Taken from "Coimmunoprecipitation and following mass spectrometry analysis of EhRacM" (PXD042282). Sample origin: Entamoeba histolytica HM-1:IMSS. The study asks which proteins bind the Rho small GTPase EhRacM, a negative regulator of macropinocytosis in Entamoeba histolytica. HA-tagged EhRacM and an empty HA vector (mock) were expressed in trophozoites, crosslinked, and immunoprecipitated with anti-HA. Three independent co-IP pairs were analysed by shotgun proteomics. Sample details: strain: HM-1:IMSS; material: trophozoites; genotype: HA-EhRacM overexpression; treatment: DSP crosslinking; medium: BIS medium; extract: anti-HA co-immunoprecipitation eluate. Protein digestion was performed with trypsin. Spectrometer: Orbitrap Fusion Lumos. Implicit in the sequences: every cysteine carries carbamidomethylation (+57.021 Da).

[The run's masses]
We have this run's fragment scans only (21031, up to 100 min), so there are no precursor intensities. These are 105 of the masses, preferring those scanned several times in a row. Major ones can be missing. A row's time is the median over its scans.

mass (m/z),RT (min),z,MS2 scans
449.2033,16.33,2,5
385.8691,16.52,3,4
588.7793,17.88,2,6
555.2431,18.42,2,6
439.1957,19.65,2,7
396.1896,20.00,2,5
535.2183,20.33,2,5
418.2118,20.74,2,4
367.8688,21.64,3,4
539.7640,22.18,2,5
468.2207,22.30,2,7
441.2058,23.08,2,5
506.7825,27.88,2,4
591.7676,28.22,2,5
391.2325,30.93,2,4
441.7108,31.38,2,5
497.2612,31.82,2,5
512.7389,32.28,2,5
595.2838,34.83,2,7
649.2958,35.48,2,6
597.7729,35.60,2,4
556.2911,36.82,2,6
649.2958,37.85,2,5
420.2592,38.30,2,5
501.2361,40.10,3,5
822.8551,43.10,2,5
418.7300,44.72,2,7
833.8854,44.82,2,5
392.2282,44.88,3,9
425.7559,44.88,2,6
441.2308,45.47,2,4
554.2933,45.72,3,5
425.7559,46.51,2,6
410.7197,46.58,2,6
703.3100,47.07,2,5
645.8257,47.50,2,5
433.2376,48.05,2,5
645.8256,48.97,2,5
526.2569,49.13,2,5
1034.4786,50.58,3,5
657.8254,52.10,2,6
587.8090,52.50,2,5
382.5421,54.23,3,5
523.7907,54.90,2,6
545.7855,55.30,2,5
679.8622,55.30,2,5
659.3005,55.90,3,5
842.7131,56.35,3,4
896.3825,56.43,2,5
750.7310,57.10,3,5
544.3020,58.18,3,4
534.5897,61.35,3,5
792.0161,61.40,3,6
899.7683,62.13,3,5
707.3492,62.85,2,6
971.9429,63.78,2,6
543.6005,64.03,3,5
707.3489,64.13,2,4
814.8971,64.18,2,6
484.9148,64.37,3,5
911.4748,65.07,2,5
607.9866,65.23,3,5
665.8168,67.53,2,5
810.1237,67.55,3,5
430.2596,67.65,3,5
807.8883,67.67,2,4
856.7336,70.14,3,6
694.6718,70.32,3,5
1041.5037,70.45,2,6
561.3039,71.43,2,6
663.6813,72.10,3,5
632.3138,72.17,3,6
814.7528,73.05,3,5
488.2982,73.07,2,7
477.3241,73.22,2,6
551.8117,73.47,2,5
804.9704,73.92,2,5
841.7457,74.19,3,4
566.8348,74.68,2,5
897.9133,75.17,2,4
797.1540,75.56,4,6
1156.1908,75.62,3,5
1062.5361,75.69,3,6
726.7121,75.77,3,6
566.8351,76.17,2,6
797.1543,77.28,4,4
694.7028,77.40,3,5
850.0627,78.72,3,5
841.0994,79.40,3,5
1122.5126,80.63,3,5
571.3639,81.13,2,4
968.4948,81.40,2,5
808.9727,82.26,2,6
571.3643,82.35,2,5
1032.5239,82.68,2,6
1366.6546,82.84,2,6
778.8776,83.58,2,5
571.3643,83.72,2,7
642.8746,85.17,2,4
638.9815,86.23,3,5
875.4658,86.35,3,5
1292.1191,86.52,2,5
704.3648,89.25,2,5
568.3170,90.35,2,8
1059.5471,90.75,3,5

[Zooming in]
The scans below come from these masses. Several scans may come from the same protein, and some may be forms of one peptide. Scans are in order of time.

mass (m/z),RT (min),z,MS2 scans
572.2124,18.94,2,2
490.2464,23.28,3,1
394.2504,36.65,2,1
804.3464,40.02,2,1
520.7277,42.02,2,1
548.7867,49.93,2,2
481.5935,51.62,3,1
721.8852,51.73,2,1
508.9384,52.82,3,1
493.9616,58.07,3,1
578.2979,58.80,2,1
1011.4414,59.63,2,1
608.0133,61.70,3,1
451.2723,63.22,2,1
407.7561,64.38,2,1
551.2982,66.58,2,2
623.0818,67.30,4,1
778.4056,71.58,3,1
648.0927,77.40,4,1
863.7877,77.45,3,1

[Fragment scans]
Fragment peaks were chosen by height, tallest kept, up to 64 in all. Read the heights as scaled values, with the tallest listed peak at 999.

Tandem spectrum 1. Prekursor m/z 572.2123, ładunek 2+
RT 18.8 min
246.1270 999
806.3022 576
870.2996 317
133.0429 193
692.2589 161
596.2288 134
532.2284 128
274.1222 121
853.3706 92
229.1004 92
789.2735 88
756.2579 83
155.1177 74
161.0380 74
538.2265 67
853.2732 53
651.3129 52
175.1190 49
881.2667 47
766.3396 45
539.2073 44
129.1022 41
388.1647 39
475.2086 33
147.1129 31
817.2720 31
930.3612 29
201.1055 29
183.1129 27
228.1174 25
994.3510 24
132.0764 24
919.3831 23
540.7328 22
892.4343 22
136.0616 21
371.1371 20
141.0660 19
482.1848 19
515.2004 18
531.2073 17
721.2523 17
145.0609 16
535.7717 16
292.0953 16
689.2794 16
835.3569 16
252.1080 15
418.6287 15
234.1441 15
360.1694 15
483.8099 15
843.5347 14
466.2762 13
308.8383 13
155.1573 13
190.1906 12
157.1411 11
Labelled peaks:
175.1190 y1
482.1848 y3
539.2073 y4
596.2288 y5
756.2579 y6
870.2996 y7
274.1222 b2
388.1647 b3
475.2086 y4-CH4SO
532.2284 y5-CH4SO
692.2589 y6-CH4SO
806.3022 y7-CH4SO
853.2732 y7-NH3
919.3831 y8-CH4SO
371.1371 b3-NH3
133.0429 a1
246.1270 a2
360.1694 a3
Assignment: CINCGGCM(ox)R
How sure: 99%
Source protein: Fe-hydrogenase, putative (EHI_005060, A0A8U0WQ60)
Likely interfering peptide: SGM(ox)SDLGCSSK [z=2] - b2 145.0609, y1 147.1129, y2 234.1441, b3 292.0953, y5 538.2265, y6 651.3129, y7 766.3396, y8 853.3706

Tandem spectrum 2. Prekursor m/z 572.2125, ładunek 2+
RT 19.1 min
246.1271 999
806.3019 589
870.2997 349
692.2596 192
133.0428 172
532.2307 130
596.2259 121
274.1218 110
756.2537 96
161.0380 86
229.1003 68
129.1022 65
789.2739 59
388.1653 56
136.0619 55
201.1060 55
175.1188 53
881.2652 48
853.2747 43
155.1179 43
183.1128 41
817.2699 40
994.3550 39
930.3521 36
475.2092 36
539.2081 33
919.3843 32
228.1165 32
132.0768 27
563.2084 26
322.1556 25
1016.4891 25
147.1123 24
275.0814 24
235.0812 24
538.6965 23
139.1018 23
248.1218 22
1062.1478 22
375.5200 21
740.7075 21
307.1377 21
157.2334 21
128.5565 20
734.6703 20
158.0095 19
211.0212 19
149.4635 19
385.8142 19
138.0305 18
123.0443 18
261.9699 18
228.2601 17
The same precursor as scan 1 and at about the same time. Shared peaks include that scan's b2, b3, y1, y4, y5, y6 and y7.
Labelled peaks:
175.1188 y1
322.1556 y2
539.2081 y4
596.2259 y5
756.2537 y6
870.2997 y7
274.1218 b2
388.1653 b3
475.2092 y4-CH4SO
532.2307 y5-CH4SO
692.2596 y6-CH4SO
806.3019 y7-CH4SO
853.2747 y7-NH3
919.3843 y8-CH4SO
133.0428 a1
246.1271 a2
563.2084 parent-H2O^2
275.0814 int. NC
Assignment: CINCGGCM(ox)R
How sure: 99%
Source protein: Fe-hydrogenase, putative (EHI_005060, A0A8U0WQ60)

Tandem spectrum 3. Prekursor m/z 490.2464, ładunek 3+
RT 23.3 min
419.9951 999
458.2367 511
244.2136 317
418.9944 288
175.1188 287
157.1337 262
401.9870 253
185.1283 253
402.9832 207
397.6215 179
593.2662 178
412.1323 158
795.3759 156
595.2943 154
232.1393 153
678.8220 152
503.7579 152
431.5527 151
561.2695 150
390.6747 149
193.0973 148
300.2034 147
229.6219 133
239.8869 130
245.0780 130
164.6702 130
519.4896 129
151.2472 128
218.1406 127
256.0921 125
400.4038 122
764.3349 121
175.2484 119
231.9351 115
Labelled peaks:
175.1188 y1
232.1393 y2
458.2367 y4
229.6219 y4^2
595.2943 y5
795.3759 y7
593.2662 y10^2
185.1283 b2
561.2695 y10-CH4SO^2
157.1337 a2
Assignment: IAVDKM(ox)EAHPEGR
How sure: 99%
Source protein: Fe-hydrogenase, putative (EHI_005060, A0A8U0WQ60)

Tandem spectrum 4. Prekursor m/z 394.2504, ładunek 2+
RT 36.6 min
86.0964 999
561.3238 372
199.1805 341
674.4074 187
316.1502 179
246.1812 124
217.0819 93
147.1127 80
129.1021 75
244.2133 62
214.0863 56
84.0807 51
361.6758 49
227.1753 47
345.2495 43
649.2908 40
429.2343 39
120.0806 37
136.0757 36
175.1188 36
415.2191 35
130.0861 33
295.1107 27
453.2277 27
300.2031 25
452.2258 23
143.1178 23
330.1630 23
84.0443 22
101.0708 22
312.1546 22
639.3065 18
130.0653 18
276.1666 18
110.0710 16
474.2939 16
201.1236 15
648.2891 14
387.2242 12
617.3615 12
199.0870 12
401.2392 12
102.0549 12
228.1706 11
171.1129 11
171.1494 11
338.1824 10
Labelled peaks:
147.1127 y1
246.1812 y2
345.2495 y3
474.2939 y4
561.3238 y5
674.4074 y6
227.1753 b2
129.1021 y1-H2O
130.0861 y1-NH3
228.1706 y2-H2O
199.1805 a2
201.1236 int. IS
217.0819 int. SE
312.1546 int. ISE-H2O
316.1502 int. SEV
330.1630 int. ISE
415.2191 int. SEVV
429.2343 int. ISEV
84.0443 immonium E-H2O
84.0807 immonium K-NH3
86.0964 immonium L/I
102.0549 immonium E
Assignment: IISEVVK
How sure: 98%
Source protein: Fe-hydrogenase, putative (EHI_005060, A0A8U0WQ60)

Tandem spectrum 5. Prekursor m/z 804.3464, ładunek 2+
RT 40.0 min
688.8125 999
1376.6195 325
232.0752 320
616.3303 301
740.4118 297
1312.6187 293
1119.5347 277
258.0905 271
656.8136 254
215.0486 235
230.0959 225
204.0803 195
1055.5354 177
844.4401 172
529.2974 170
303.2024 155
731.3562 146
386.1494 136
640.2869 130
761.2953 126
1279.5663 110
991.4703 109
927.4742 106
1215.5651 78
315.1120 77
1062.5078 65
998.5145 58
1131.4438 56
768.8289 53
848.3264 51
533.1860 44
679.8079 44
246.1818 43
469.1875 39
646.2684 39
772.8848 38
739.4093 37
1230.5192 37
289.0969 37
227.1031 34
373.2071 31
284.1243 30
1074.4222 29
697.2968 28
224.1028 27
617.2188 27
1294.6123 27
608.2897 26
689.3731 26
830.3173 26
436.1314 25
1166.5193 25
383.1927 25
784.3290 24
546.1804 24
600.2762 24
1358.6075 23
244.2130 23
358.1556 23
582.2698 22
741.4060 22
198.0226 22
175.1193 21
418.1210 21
Labelled peaks:
246.1818 y2
303.2024 y3
529.2974 y5
616.3303 y6
731.3562 y7
844.4401 y8
991.4703 y9
1062.5078 y10
1119.5347 y11
1279.5663 y12
640.2869 y12^2
1376.6195 y13
688.8125 y13^2
768.8289 y14^2
232.0752 b2
546.1804 b5
617.2188 b6
927.4742 y9-CH4SO
998.5145 y10-CH4SO
1055.5354 y11-CH4SO
1215.5651 y12-CH4SO
608.2897 y12-CH4SO^2
1312.6187 y13-CH4SO
1358.6075 y13-H2O
656.8136 y13-CH4SO^2
679.8079 y13-H2O^2
204.0803 a2
227.1031 int. PE
230.0959 int. CP-CO
258.0905 int. CP
284.1243 int. PEG
289.0969 int. CGA
315.1120 int. PCG
383.1927 int. PEGV
386.1494 int. PCGA
418.1210 int. CPC
436.1314 int. CGAM(ox)
533.1860 int. PCGAM(ox)
646.2684 int. PCGAM(ox)L
Assignment: ACPCGAM(ox)LDSPEGVK
How sure: 99%
Source protein: Fe-hydrogenase, putative (EHI_005060, A0A8U0WQ60)

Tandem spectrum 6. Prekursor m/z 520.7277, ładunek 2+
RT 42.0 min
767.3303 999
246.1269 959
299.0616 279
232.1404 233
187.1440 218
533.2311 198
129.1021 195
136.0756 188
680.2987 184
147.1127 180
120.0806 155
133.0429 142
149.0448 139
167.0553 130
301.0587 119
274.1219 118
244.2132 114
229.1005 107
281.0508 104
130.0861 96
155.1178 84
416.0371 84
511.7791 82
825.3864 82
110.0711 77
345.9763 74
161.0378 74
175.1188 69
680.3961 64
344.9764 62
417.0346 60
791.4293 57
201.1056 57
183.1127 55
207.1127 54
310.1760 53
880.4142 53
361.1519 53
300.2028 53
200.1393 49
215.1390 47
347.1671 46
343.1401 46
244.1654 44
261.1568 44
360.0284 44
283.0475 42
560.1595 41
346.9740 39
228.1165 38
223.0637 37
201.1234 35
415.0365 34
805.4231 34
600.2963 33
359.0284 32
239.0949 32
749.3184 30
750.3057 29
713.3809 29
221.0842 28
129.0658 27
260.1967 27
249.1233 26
Labelled peaks:
175.1188 y1
232.1404 y2
347.1671 y3
533.2311 y5
680.2987 y6
767.3303 y7
880.4142 y8
274.1219 b2
361.1519 b3
749.3184 y7-H2O
750.3057 y7-NH3
343.1401 b3-H2O
133.0429 a1
246.1269 a2
183.1127 int. IS-H2O
201.1234 int. IS
120.0806 immonium F
Assignment: CISFGEDGR
How sure: 99%
Source protein: Fe-hydrogenase, putative (EHI_005060, A0A8U0WQ60)

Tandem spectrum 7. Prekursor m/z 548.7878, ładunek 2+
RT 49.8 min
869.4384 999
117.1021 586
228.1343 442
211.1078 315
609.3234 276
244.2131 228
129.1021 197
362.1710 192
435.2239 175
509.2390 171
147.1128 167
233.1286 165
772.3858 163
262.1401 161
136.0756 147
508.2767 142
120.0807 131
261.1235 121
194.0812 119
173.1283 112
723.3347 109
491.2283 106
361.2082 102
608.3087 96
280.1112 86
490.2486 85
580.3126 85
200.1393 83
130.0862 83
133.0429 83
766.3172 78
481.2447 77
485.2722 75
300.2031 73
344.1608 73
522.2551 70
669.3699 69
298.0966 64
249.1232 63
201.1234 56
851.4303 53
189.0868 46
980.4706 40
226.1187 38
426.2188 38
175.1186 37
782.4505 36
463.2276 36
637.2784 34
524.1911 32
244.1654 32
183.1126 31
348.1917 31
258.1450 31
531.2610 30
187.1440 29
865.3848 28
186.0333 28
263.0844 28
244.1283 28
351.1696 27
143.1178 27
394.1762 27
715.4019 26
Labelled peaks:
147.1128 y1
262.1401 y2
361.2082 y3
508.2767 y4
609.3234 y5
772.3858 y6
869.4384 y7
435.2239 y7^2
228.1343 b2
129.1021 y1-H2O
130.0862 y1-NH3
244.1283 y2-H2O
851.4303 y7-H2O
426.2188 y7-H2O^2
980.4706 y8-NH3
490.2486 y8-H2O^2
211.1078 b2-NH3
200.1393 a2
226.1187 int. QP
233.1286 int. PY-CO
249.1232 int. TF
261.1235 int. PY
344.1608 int. PYT-H2O
348.1917 int. TFV
362.1710 int. PYT
509.2390 int. PYTF
608.3087 int. PYTFV
723.3347 int. PYTFVD
120.0807 immonium F
136.0756 immonium Y
Assignment: VQPYTFVDK
How sure: 99%
Source protein: Fe-hydrogenase, putative (EHI_005060, A0A8U0WQ60)
Likely interfering peptide: HCPEIEVIGLTHNK [z=3] - b2 298.0966, b4 524.1911, b5 637.2784, y6 669.3699, b6 766.3172, y7 782.4505, b7 865.3848

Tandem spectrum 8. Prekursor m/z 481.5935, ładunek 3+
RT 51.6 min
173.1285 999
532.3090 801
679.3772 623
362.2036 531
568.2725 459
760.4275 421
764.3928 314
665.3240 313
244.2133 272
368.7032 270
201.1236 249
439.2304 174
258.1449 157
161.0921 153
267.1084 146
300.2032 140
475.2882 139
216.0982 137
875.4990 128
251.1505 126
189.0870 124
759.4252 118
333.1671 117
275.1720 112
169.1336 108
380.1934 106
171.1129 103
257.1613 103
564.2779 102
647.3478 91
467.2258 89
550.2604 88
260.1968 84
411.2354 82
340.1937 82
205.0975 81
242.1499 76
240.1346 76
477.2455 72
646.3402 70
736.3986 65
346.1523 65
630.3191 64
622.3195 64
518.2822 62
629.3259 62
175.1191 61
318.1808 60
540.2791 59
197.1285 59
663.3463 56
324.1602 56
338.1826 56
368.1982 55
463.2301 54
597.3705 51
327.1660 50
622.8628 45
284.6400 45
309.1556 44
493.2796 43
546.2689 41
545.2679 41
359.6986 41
Labelled peaks:
275.1720 y2
362.2036 y3
475.2882 y4
532.3090 y5
679.3772 y6
340.1937 y6^2
875.4990 y8
189.0870 b2
439.2304 b4
568.2725 b5
284.6400 b5^2
665.3240 b6
333.1671 b6^2
764.3928 b7
257.1613 y2-H2O
258.1449 y2-NH3
550.2604 b5-H2O
324.1602 b6-H2O^2
161.0921 a2
411.2354 a4
540.2791 a5
736.3986 a7
169.1336 int. PV-CO
171.1129 int. GI
173.1285 int. SL-CO
197.1285 int. PV
201.1236 int. SL
205.0975 int. FG
216.0982 int. SQ
251.1505 int. LH
267.1084 int. HE
318.1808 int. FGI
338.1826 int. SLH
380.1934 int. LHE
463.2301 int. HEPV
467.2258 int. SLHE
477.2455 int. LHEP
Assignment: TSLHEPVFGISQK
How sure: 99%
Source protein: Fe-hydrogenase, putative (EHI_005060, A0A8U0WQ60)

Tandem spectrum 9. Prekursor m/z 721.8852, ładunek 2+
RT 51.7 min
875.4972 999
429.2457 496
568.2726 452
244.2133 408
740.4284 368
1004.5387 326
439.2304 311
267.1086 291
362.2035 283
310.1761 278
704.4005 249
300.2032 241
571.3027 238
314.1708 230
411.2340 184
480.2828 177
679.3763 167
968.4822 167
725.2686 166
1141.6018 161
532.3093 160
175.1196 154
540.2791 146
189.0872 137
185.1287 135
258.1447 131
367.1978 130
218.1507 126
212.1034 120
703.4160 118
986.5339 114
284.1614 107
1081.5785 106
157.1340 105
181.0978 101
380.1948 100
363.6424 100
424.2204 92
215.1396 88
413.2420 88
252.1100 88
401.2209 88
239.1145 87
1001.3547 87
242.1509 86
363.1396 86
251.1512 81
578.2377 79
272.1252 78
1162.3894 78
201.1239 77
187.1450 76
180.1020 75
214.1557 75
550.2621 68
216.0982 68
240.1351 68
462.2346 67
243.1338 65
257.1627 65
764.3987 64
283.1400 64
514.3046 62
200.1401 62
Same neutral mass as scan 8, at another charge and at about the same time. Recurring here: that scan's b2, b4, b5, b7, y3, y5, y6 and y8.
Labelled peaks:
362.2035 y3
532.3093 y5
679.3763 y6
875.4972 y8
1004.5387 y9
1141.6018 y10
571.3027 y10^2
189.0872 b2
439.2304 b4
568.2726 b5
764.3987 b7
968.4822 b9
1081.5785 b10
257.1627 y2-H2O
258.1447 y2-NH3
514.3046 y5-H2O
429.2457 y8-H2O^2
986.5339 y9-H2O
284.1614 b3-H2O
550.2621 b5-H2O
411.2340 a4
540.2791 a5
201.1239 int. SL
216.0982 int. SQ
239.1145 int. HE-CO
251.1512 int. LH
267.1086 int. HE
380.1948 int. LHE
401.2209 int. PVFG
Assignment: TSLHEPVFGISQK
How sure: 99%
Source protein: Fe-hydrogenase, putative (EHI_005060, A0A8U0WQ60)

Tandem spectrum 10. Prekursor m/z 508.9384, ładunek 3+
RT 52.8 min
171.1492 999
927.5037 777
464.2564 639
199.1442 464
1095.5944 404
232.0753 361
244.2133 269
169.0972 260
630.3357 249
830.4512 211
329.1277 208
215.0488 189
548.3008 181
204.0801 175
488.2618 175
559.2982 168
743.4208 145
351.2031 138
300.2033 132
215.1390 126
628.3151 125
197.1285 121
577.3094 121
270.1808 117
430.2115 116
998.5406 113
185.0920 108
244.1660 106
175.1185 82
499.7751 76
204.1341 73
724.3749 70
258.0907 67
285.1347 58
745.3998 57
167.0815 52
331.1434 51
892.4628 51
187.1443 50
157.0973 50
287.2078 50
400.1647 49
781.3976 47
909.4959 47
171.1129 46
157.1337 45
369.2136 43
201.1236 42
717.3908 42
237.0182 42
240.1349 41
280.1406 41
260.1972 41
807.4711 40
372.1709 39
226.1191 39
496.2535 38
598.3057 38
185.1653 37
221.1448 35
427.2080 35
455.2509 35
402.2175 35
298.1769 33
Labelled peaks:
204.1341 y2
351.2031 y3
488.2618 y4
559.2982 y5
630.3357 y6
743.4208 y7
830.4512 y8
927.5037 y9
464.2564 y9^2
998.5406 y10
499.7751 y10^2
1095.5944 y11
548.3008 y11^2
628.3151 y12^2
199.1442 b2
270.1808 b3
430.2115 b4
598.3057 b6
909.4959 y9-H2O
455.2509 y9-H2O^2
171.1492 a2
402.2175 a4
157.0973 int. PS-CO
167.0815 int. PS-H2O
169.0972 int. PA
171.1129 int. VA
185.0920 int. PS
201.1236 int. SI
204.0801 int. AC-CO
232.0753 int. AC
258.0907 int. CP
280.1406 int. AAH
285.1347 int. HF
298.1769 int. PSI
329.1277 int. ACP
331.1434 int. VAC
369.2136 int. APSI
400.1647 int. ACPA
427.2080 int. AAHF
577.3094 int. PSIAAH
Assignment: VVACPAPSIAAHFGK
How sure: 99%
Source protein: Fe-hydrogenase, putative (EHI_005060, A0A8U0WQ60)

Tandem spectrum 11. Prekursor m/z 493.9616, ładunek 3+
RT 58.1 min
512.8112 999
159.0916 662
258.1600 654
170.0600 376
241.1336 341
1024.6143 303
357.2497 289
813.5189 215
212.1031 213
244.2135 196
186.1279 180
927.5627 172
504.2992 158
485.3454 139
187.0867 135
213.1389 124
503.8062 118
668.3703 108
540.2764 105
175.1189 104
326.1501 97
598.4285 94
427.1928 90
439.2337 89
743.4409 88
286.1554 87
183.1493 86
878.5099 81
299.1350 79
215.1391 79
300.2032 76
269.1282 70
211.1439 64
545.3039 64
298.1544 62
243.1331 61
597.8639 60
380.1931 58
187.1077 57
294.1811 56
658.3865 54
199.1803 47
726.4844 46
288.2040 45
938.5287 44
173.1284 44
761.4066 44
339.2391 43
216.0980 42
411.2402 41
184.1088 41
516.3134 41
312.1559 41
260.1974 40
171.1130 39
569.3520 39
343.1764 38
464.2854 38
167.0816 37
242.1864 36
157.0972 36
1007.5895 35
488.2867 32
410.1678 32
Labelled peaks:
260.1974 y2
357.2497 y3
485.3454 y4
598.4285 y5
726.4844 y6
813.5189 y7
927.5627 y8
464.2854 y8^2
1024.6143 y9
512.8112 y9^2
569.3520 y10^2
597.8639 y11^2
286.1554 b2
343.1764 b3
242.1864 y2-H2O
339.2391 y3-H2O
1007.5895 y9-NH3
503.8062 y9-H2O^2
504.2992 y9-NH3^2
658.3865 b12-H2O^2
258.1600 a2
488.2867 parent-NH3^3
157.0972 int. VG
171.1130 int. GL
183.1493 int. LP-CO
184.1088 int. PN-CO
211.1439 int. LP
212.1031 int. PN
216.0980 int. SQ
299.1350 int. PNS
427.1928 int. PNSQ
540.2764 int. PNSQI
668.3703 int. PNSQIK
159.0916 immonium W
Assignment: WVGLPNSQIKPIK
How sure: 99%
Source protein: Fe-hydrogenase, putative (EHI_005060, A0A8U0WQ60)

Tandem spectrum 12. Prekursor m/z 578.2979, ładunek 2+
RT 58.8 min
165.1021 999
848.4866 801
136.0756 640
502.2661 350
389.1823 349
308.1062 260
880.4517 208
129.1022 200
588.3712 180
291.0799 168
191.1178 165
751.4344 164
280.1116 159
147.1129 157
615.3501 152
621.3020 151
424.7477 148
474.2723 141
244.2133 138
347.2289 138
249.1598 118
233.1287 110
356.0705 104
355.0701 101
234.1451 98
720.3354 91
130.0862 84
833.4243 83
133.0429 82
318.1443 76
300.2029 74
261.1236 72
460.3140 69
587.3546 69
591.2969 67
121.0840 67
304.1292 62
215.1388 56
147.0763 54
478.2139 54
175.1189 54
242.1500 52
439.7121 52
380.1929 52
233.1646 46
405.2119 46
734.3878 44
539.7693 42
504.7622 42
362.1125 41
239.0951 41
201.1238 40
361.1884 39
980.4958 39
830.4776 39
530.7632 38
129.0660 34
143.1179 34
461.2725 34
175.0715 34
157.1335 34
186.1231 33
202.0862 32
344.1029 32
Labelled peaks:
147.1129 y1
234.1451 y2
347.2289 y3
460.3140 y4
588.3712 y6
751.4344 y7
848.4866 y8
424.7477 y8^2
504.7622 y9^2
308.1062 b2
129.1022 y1-H2O
130.0862 y1-NH3
830.4776 y8-H2O
280.1116 a2
242.1500 int. GAI
318.1443 int. PYG
389.1823 int. PYGA
405.2119 int. YGAI
502.2661 int. PYGAI
615.3501 int. PYGAII
133.0429 immonium C(cam)
136.0756 immonium Y
Assignment: FCPYGAIISK
How sure: 99%
Source protein: Fe-hydrogenase, putative (EHI_005060, A0A8U0WQ60)
Likely interfering peptide: LEHYPHTISYGNYLCNSLK [z=4] - b3 380.1929, y4 461.2725, y5 621.3020, y6 734.3878

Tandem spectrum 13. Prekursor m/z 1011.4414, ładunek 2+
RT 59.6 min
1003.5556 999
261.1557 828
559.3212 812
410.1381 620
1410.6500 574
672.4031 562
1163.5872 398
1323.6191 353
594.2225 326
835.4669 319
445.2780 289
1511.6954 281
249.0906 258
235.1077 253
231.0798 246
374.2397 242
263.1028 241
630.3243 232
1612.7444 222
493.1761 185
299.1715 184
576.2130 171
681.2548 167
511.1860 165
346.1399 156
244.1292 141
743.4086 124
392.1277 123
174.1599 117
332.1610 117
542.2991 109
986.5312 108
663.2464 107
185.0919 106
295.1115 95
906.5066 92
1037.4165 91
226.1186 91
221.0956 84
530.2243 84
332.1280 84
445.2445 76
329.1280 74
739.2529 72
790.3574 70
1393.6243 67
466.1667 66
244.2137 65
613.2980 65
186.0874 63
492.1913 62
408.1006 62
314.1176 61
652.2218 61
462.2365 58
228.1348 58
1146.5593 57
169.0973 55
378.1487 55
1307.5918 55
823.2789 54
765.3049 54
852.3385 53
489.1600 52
Labelled peaks:
261.1557 y2
374.2397 y3
445.2780 y4
559.3212 y5
672.4031 y6
835.4669 y7
906.5066 y8
1003.5556 y9
1163.5872 y10
1323.6191 y11
1410.6500 y12
1511.6954 y13
1612.7444 y14
263.1028 b2
410.1381 b3
511.1860 b4
244.1292 y2-NH3
445.2445 y8-NH3^2
986.5312 y9-NH3
1146.5593 y10-NH3
1393.6243 y12-NH3
346.1399 b3-CH4SO
392.1277 b3-H2O
493.1761 b4-H2O
594.2225 b5-H2O
681.2548 b6-H2O
235.1077 a2
169.0973 int. PA
186.0874 int. NA
221.0956 int. M(ox)T-CO
228.1348 int. IN
231.0798 int. M(ox)T-H2O
249.0906 int. M(ox)T
295.1115 int. FM(ox)
299.1715 int. INA
329.1280 int. CPA
332.1610 int. PAY
408.1006 int. SCC
462.2365 int. AYIN
489.1600 int. CCPA
492.1913 int. CPAY
630.3243 int. PAYINA
Assignment: DFM(ox)TTSCCPAYINAINK
How sure: 99%
Source protein: Fe-hydrogenase, putative (EHI_005060, A0A8U0WQ60)

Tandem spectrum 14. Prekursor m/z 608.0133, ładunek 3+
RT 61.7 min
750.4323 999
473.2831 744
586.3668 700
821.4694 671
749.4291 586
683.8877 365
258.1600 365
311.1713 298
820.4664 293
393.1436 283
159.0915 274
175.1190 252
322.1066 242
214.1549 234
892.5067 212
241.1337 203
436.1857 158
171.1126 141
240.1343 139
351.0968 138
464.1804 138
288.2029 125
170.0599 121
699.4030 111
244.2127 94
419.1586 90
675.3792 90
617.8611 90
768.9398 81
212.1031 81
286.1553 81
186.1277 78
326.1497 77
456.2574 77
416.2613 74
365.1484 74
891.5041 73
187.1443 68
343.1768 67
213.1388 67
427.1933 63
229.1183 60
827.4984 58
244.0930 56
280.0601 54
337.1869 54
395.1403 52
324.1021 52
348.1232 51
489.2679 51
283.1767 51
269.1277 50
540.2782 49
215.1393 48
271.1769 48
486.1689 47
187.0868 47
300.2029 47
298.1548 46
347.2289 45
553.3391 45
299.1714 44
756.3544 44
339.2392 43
Against scan 11, this peptide measures about 342.16 Da heavier. The peaks in common include that scan's b2 and b3. Moved by the same mass, divided by the ion's charge: scan 11's y3 to 699.4030 (y6 here), y4 to 827.4984 (y7 here), y9^2 to 683.8877 (y12^2 here), y11^2 to 768.9398 (y14^2 here).
Labelled peaks:
489.2679 y4
699.4030 y6
827.4984 y7
683.8877 y12^2
768.9398 y14^2
286.1553 b2
343.1768 b3
456.2574 b4
244.0930 y2-H2O
675.3792 y12-NH3^2
258.1600 a2
159.0915 immonium W
Assignment: WVGLPNSQIKPIKVEN
How sure: 90%
Source protein: Fe-hydrogenase, putative (EHI_005060, A0A8U0WQ60)

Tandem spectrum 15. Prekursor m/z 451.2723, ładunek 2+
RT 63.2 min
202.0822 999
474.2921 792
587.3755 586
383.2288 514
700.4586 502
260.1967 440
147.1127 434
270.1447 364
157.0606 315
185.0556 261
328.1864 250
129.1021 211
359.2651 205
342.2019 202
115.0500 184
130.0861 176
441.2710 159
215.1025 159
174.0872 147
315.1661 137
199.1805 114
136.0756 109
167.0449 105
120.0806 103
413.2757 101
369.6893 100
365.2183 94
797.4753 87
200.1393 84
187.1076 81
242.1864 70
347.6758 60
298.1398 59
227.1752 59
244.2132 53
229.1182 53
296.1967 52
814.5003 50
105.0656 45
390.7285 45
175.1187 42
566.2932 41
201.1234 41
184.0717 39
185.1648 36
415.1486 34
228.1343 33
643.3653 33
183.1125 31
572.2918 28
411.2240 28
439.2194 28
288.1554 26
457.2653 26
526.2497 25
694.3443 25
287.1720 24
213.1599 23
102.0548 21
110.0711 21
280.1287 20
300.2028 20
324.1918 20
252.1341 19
Labelled peaks:
147.1127 y1
260.1967 y2
359.2651 y3
474.2921 y4
587.3755 y5
700.4586 y6
814.5003 y7
202.0822 b2
315.1661 b3
129.1021 y1-H2O
130.0861 y1-NH3
242.1864 y2-H2O
457.2653 y4-NH3
797.4753 y7-NH3
184.0717 b2-H2O
185.0556 b2-NH3
298.1398 b3-NH3
411.2240 b4-NH3
526.2497 b5-NH3
174.0872 a2
287.1720 a3
185.1648 int. VL-CO
187.1076 int. DV-CO
199.1805 int. LI-CO
200.1393 int. NL-CO
201.1234 int. ID-CO
213.1599 int. VL
215.1025 int. DV
227.1752 int. LI
228.1343 int. NL
229.1182 int. ID
328.1864 int. IDV
342.2019 int. LID
441.2710 int. LIDV
Assignment: SNLIDVLK
How sure: 99%
Source protein: Fe-hydrogenase, putative (EHI_005060, A0A8U0WQ60)

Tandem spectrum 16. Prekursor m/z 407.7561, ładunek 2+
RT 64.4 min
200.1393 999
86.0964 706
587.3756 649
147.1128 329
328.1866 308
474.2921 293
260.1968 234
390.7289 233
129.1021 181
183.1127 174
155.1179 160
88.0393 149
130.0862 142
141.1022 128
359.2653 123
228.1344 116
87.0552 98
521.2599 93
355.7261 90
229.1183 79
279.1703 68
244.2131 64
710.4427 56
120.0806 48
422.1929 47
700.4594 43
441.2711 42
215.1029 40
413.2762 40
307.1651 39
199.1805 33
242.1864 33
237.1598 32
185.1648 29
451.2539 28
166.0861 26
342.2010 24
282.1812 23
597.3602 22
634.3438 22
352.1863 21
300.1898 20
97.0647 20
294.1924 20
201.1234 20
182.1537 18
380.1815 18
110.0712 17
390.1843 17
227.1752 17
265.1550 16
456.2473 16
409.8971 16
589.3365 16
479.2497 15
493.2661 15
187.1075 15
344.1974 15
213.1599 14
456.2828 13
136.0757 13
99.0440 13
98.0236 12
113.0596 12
Labelled peaks:
147.1128 y1
260.1968 y2
359.2653 y3
474.2921 y4
587.3756 y5
294.1924 y5^2
700.4594 y6
228.1344 b2
456.2473 b4
129.1021 y1-H2O
130.0862 y1-NH3
242.1864 y2-H2O
456.2828 y4-H2O
87.0552 a1
200.1393 a2
185.1648 int. VI-CO
187.1075 int. DV-CO
199.1805 int. IL-CO
201.1234 int. LD-CO
213.1599 int. VI
215.1029 int. DV
227.1752 int. IL
229.1183 int. LD
328.1866 int. LDV
342.2010 int. ILD
441.2711 int. ILDV
86.0964 immonium L/I
88.0393 immonium D
Assignment: NILDVIK
How sure: 50%
Close rivals: NLIDVLK (50%)
Source protein: Fe-hydrogenase, putative (EHI_005060, A0A8U0WQ60)

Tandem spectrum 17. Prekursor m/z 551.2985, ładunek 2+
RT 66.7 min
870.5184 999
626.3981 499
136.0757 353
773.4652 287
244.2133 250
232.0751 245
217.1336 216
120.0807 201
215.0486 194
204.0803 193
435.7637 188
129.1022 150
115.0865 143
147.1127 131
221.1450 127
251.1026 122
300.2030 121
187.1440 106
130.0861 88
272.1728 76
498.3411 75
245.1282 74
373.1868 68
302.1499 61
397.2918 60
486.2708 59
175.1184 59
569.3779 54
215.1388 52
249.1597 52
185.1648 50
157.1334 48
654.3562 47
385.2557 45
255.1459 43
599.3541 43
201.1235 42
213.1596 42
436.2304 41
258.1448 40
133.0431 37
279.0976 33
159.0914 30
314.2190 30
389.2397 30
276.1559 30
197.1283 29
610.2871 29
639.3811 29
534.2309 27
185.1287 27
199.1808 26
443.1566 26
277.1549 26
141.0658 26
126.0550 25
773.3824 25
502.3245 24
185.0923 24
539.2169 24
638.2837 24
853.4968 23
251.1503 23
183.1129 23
Labelled peaks:
175.1184 y1
272.1728 y2
385.2557 y3
498.3411 y4
569.3779 y5
626.3981 y6
773.4652 y7
870.5184 y8
435.7637 y8^2
232.0751 b2
255.1459 y2-NH3
853.4968 y8-NH3
204.0803 a2
157.1334 int. AI-CO
185.1287 int. AI
217.1336 int. PF-CO
245.1282 int. PF
302.1499 int. PFG
373.1868 int. PFGA
486.2708 int. PFGAI
599.3541 int. PFGAIL
120.0807 immonium F
133.0431 immonium C(cam)
Assignment: ACPFGAILPR
How sure: 99%
Source protein: Fe-hydrogenase, putative (EHI_005060, A0A8U0WQ60)

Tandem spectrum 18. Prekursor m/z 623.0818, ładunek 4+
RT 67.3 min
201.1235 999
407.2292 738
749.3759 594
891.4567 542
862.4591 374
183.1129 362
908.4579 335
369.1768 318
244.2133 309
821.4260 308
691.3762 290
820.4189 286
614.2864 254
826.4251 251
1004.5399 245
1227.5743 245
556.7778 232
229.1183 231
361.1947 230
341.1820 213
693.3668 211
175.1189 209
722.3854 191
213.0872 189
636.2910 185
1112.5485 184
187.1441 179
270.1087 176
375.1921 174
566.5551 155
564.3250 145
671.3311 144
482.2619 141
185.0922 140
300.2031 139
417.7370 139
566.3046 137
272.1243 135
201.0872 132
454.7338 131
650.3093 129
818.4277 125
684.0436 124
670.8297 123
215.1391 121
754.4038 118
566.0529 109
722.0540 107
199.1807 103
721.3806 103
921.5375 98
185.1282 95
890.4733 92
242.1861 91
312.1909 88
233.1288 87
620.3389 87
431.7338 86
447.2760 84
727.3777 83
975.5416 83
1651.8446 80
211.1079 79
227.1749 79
Labelled peaks:
175.1189 y1
564.3250 y4
693.3668 y5
821.4260 y6
908.4579 y7
454.7338 y7^2
1112.5485 y9
556.7778 y9^2
1227.5743 y10
614.2864 y10^2
670.8297 y11^2
727.3777 y12^2
1651.8446 y14
826.4251 y14^2
890.4733 y15^2
722.0540 y19^3
754.4038 y20^3
566.0529 y20^4
229.1183 b2
211.1079 b2-H2O
201.1235 a2
270.1087 int. PDG
272.1243 int. DGV
312.1909 int. PTI
369.1768 int. VPDG
482.2619 int. PDGVI
566.3046 y20^4+i
566.5551 y20^4+2i
671.3311 y11^2+i
722.3854 y19^3+i
Assignment: EVPDGVIKPTIIDGFSQENFKR
How sure: 99%
Source protein: Fe-hydrogenase, putative (EHI_005060, A0A8U0WQ60)
Likely interfering peptide: LPGHMNVLLAEANVPYK [z=3] - y3 407.2292, y5 620.3389, b6 650.3093, y6 691.3762, b7 749.3759, y7 820.4189, b8 862.4591, y8 891.4567, b9 975.5416, y9 1004.5399

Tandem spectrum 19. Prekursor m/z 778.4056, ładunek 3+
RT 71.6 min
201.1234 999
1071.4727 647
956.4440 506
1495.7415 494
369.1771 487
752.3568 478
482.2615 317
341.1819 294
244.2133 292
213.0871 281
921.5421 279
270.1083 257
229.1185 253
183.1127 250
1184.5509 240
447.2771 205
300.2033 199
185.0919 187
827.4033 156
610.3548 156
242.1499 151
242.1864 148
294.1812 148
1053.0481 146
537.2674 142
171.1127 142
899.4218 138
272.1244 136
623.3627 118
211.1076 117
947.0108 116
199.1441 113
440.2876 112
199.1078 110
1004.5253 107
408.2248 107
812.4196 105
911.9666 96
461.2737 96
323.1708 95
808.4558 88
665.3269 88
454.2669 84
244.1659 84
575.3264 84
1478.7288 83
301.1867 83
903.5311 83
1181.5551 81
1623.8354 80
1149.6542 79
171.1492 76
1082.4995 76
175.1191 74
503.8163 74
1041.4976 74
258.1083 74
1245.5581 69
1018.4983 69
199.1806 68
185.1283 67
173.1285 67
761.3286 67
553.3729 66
Relative to scan 18, this peptide measures about 156.10 Da lighter. Shared peaks include that scan's b2. Shifted by that mass: that scan's y4 to 408.2248 (y3 here), y5 to 537.2674 (y4 here), y6 to 665.3269 (y5 here), y7 to 752.3568 (y6 here), y9 to 956.4440 (y8 here).
Labelled peaks:
294.1812 y2
408.2248 y3
537.2674 y4
665.3269 y5
752.3568 y6
899.4218 y7
956.4440 y8
1071.4727 y9
1184.5509 y10
1495.7415 y13
1623.8354 y14
812.4196 y14^2
947.0108 y17^2
1004.5253 y18^2
1053.0481 y19^2
229.1185 b2
1149.6542 b11
575.3264 b11^2
1478.7288 y13-NH3
211.1076 b2-H2O
623.3627 b12-NH3^2
201.1234 a2
171.1127 int. PT-CO
185.0919 int. PD-CO
199.1078 int. PT
213.0871 int. PD
242.1864 int. IK
258.1083 int. QE
270.1083 int. PDG
272.1244 int. DGV
369.1771 int. VPDG
440.2876 int. IKPT
482.2615 int. PDGVI
610.3548 int. PDGVIK
Assignment: EVPDGVIKPTIIDGFSQENFK
How sure: 99%
Source protein: Fe-hydrogenase, putative (EHI_005060, A0A8U0WQ60)

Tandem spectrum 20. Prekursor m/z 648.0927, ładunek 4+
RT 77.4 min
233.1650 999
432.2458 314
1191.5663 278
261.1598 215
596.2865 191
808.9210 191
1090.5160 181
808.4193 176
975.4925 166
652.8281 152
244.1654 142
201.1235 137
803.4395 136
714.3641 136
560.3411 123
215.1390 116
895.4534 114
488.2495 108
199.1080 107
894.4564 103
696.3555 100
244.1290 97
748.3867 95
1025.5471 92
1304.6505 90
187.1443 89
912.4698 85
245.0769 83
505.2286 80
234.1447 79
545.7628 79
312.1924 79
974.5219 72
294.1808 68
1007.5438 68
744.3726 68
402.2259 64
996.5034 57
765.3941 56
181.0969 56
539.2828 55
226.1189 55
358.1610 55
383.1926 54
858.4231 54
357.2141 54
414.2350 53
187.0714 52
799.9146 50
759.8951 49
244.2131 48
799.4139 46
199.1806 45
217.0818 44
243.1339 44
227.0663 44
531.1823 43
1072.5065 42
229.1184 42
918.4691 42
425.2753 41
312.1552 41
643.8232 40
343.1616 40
Labelled peaks:
234.1447 y2
432.2458 y4
560.3411 y5
803.4395 y7
402.2259 y7^2
918.4691 y8
975.4925 y9
488.2495 y9^2
1090.5160 y10
545.7628 y10^2
1191.5663 y11
596.2865 y11^2
1304.6505 y12
652.8281 y12^2
759.8951 y14^2
808.4193 y15^2
539.2828 y15^3
261.1598 b2
505.2286 b4
974.5219 b8
414.2350 y4-H2O
1072.5065 y10-H2O
799.9146 y15-NH3^2
233.1650 a2
181.0969 int. PT-H2O
187.1443 int. TI-CO
199.1080 int. PT
201.1235 int. DI-CO
215.1390 int. TI
217.0818 int. TD
227.0663 int. ED-H2O
229.1184 int. DI
243.1339 int. IE
244.1290 int. DK
245.0769 int. ED
294.1808 int. LPT-H2O
312.1924 int. LPT
357.2141 int. IDK
358.1610 int. IED
425.2753 int. LPTI
808.9210 y15^2+i
Assignment: FIEDIDKLPTILTDGDGWKPTSK
How sure: 99%
Source protein: Fe-hydrogenase, putative (EHI_005060, A0A8U0WQ60)

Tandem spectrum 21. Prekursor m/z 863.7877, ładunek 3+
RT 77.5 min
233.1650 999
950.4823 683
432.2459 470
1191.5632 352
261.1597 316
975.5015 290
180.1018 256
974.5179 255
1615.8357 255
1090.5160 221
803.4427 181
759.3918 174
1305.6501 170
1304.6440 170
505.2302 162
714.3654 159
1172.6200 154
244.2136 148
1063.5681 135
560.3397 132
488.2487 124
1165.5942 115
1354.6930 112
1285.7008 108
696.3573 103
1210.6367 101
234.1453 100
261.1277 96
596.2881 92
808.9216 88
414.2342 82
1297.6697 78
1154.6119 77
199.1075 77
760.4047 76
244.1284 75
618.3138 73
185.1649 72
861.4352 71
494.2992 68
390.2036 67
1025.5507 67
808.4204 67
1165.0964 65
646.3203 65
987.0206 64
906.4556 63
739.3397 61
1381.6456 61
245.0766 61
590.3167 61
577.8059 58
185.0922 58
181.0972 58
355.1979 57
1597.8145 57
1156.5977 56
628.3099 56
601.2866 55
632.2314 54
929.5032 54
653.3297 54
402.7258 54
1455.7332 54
The same neutral mass as scan 20, in a different charge state and at about the same time. Shared peaks include that scan's y5, y7, y9^2, y10, y11, y11^2, y12 and y15^2.
Labelled peaks:
234.1453 y2
432.2459 y4
560.3397 y5
803.4427 y7
488.2487 y9^2
1090.5160 y10
1191.5632 y11
596.2881 y11^2
1304.6440 y12
1615.8357 y15
808.4204 y15^2
1165.0964 y21^2
261.1597 b2
390.2036 b3
505.2302 b4
618.3138 b5
861.4352 b7
974.5179 b8
1172.6200 b10
1285.7008 b11
414.2342 y4-H2O
1156.5977 y21-NH3^2
1154.6119 b10-H2O
577.8059 b10-H2O^2
233.1650 a2
590.3167 a5
181.0972 int. PT-H2O
199.1075 int. PT
244.1284 int. DK
245.0766 int. ED
808.9216 y15^2+i
1165.5942 y21^2+i
1305.6501 y12+i
Assignment: FIEDIDKLPTILTDGDGWKPTSK
How sure: 99%
Source protein: Fe-hydrogenase, putative (EHI_005060, A0A8U0WQ60)

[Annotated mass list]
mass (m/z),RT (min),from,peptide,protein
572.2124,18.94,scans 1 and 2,CINCGGCM(ox)R,"Fe-hydrogenase, putative (A0A8U0WQ60)"
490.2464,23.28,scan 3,IAVDKM(ox)EAHPEGR,"Fe-hydrogenase, putative (A0A8U0WQ60)"
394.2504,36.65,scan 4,IISEVVK,"Fe-hydrogenase, putative (A0A8U0WQ60)"
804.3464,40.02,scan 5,ACPCGAM(ox)LDSPEGVK,"Fe-hydrogenase, putative (A0A8U0WQ60)"
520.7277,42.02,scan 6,CISFGEDGR,"Fe-hydrogenase, putative (A0A8U0WQ60)"
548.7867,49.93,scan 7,VQPYTFVDK,"Fe-hydrogenase, putative (A0A8U0WQ60)"
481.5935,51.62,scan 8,TSLHEPVFGISQK,"Fe-hydrogenase, putative (A0A8U0WQ60)"
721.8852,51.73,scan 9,TSLHEPVFGISQK,"Fe-hydrogenase, putative (A0A8U0WQ60)"
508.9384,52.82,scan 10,VVACPAPSIAAHFGK,"Fe-hydrogenase, putative (A0A8U0WQ60)"
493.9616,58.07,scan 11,WVGLPNSQIKPIK,"Fe-hydrogenase, putative (A0A8U0WQ60)"
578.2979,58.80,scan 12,FCPYGAIISK,"Fe-hydrogenase, putative (A0A8U0WQ60)"
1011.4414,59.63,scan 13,DFM(ox)TTSCCPAYINAINK,"Fe-hydrogenase, putative (A0A8U0WQ60)"
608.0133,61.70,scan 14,WVGLPNSQIKPIKVEN,"Fe-hydrogenase, putative (A0A8U0WQ60)"
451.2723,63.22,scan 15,SNLIDVLK,"Fe-hydrogenase, putative (A0A8U0WQ60)"
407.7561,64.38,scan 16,NILDVIK (I or L uncertain),"Fe-hydrogenase, putative (A0A8U0WQ60)"
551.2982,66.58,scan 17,ACPFGAILPR,"Fe-hydrogenase, putative (A0A8U0WQ60)"
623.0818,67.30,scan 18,EVPDGVIKPTIIDGFSQENFKR,"Fe-hydrogenase, putative (A0A8U0WQ60)"
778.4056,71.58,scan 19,EVPDGVIKPTIIDGFSQENFK,"Fe-hydrogenase, putative (A0A8U0WQ60)"
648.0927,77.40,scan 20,FIEDIDKLPTILTDGDGWKPTSK,"Fe-hydrogenase, putative (A0A8U0WQ60)"
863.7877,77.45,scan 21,FIEDIDKLPTILTDGDGWKPTSK,"Fe-hydrogenase, putative (A0A8U0WQ60)"

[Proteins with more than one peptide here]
- Scans 1, 2, 3, 4, 5, 6, 7, 8, 9, 10, 11, 12, 13, 14, 15, 16, 17, 18, 19, 20 and 21: 18 peptides of Fe-hydrogenase, putative (EHI_005060, A0A8U0WQ60). These scans cover residues 12-18, 25-47, 91-103, 135-143, 160-169, 176-190, 197-223, 230-244, 290-306, 380-388, 413-434 and 476-504 of its 504 residues.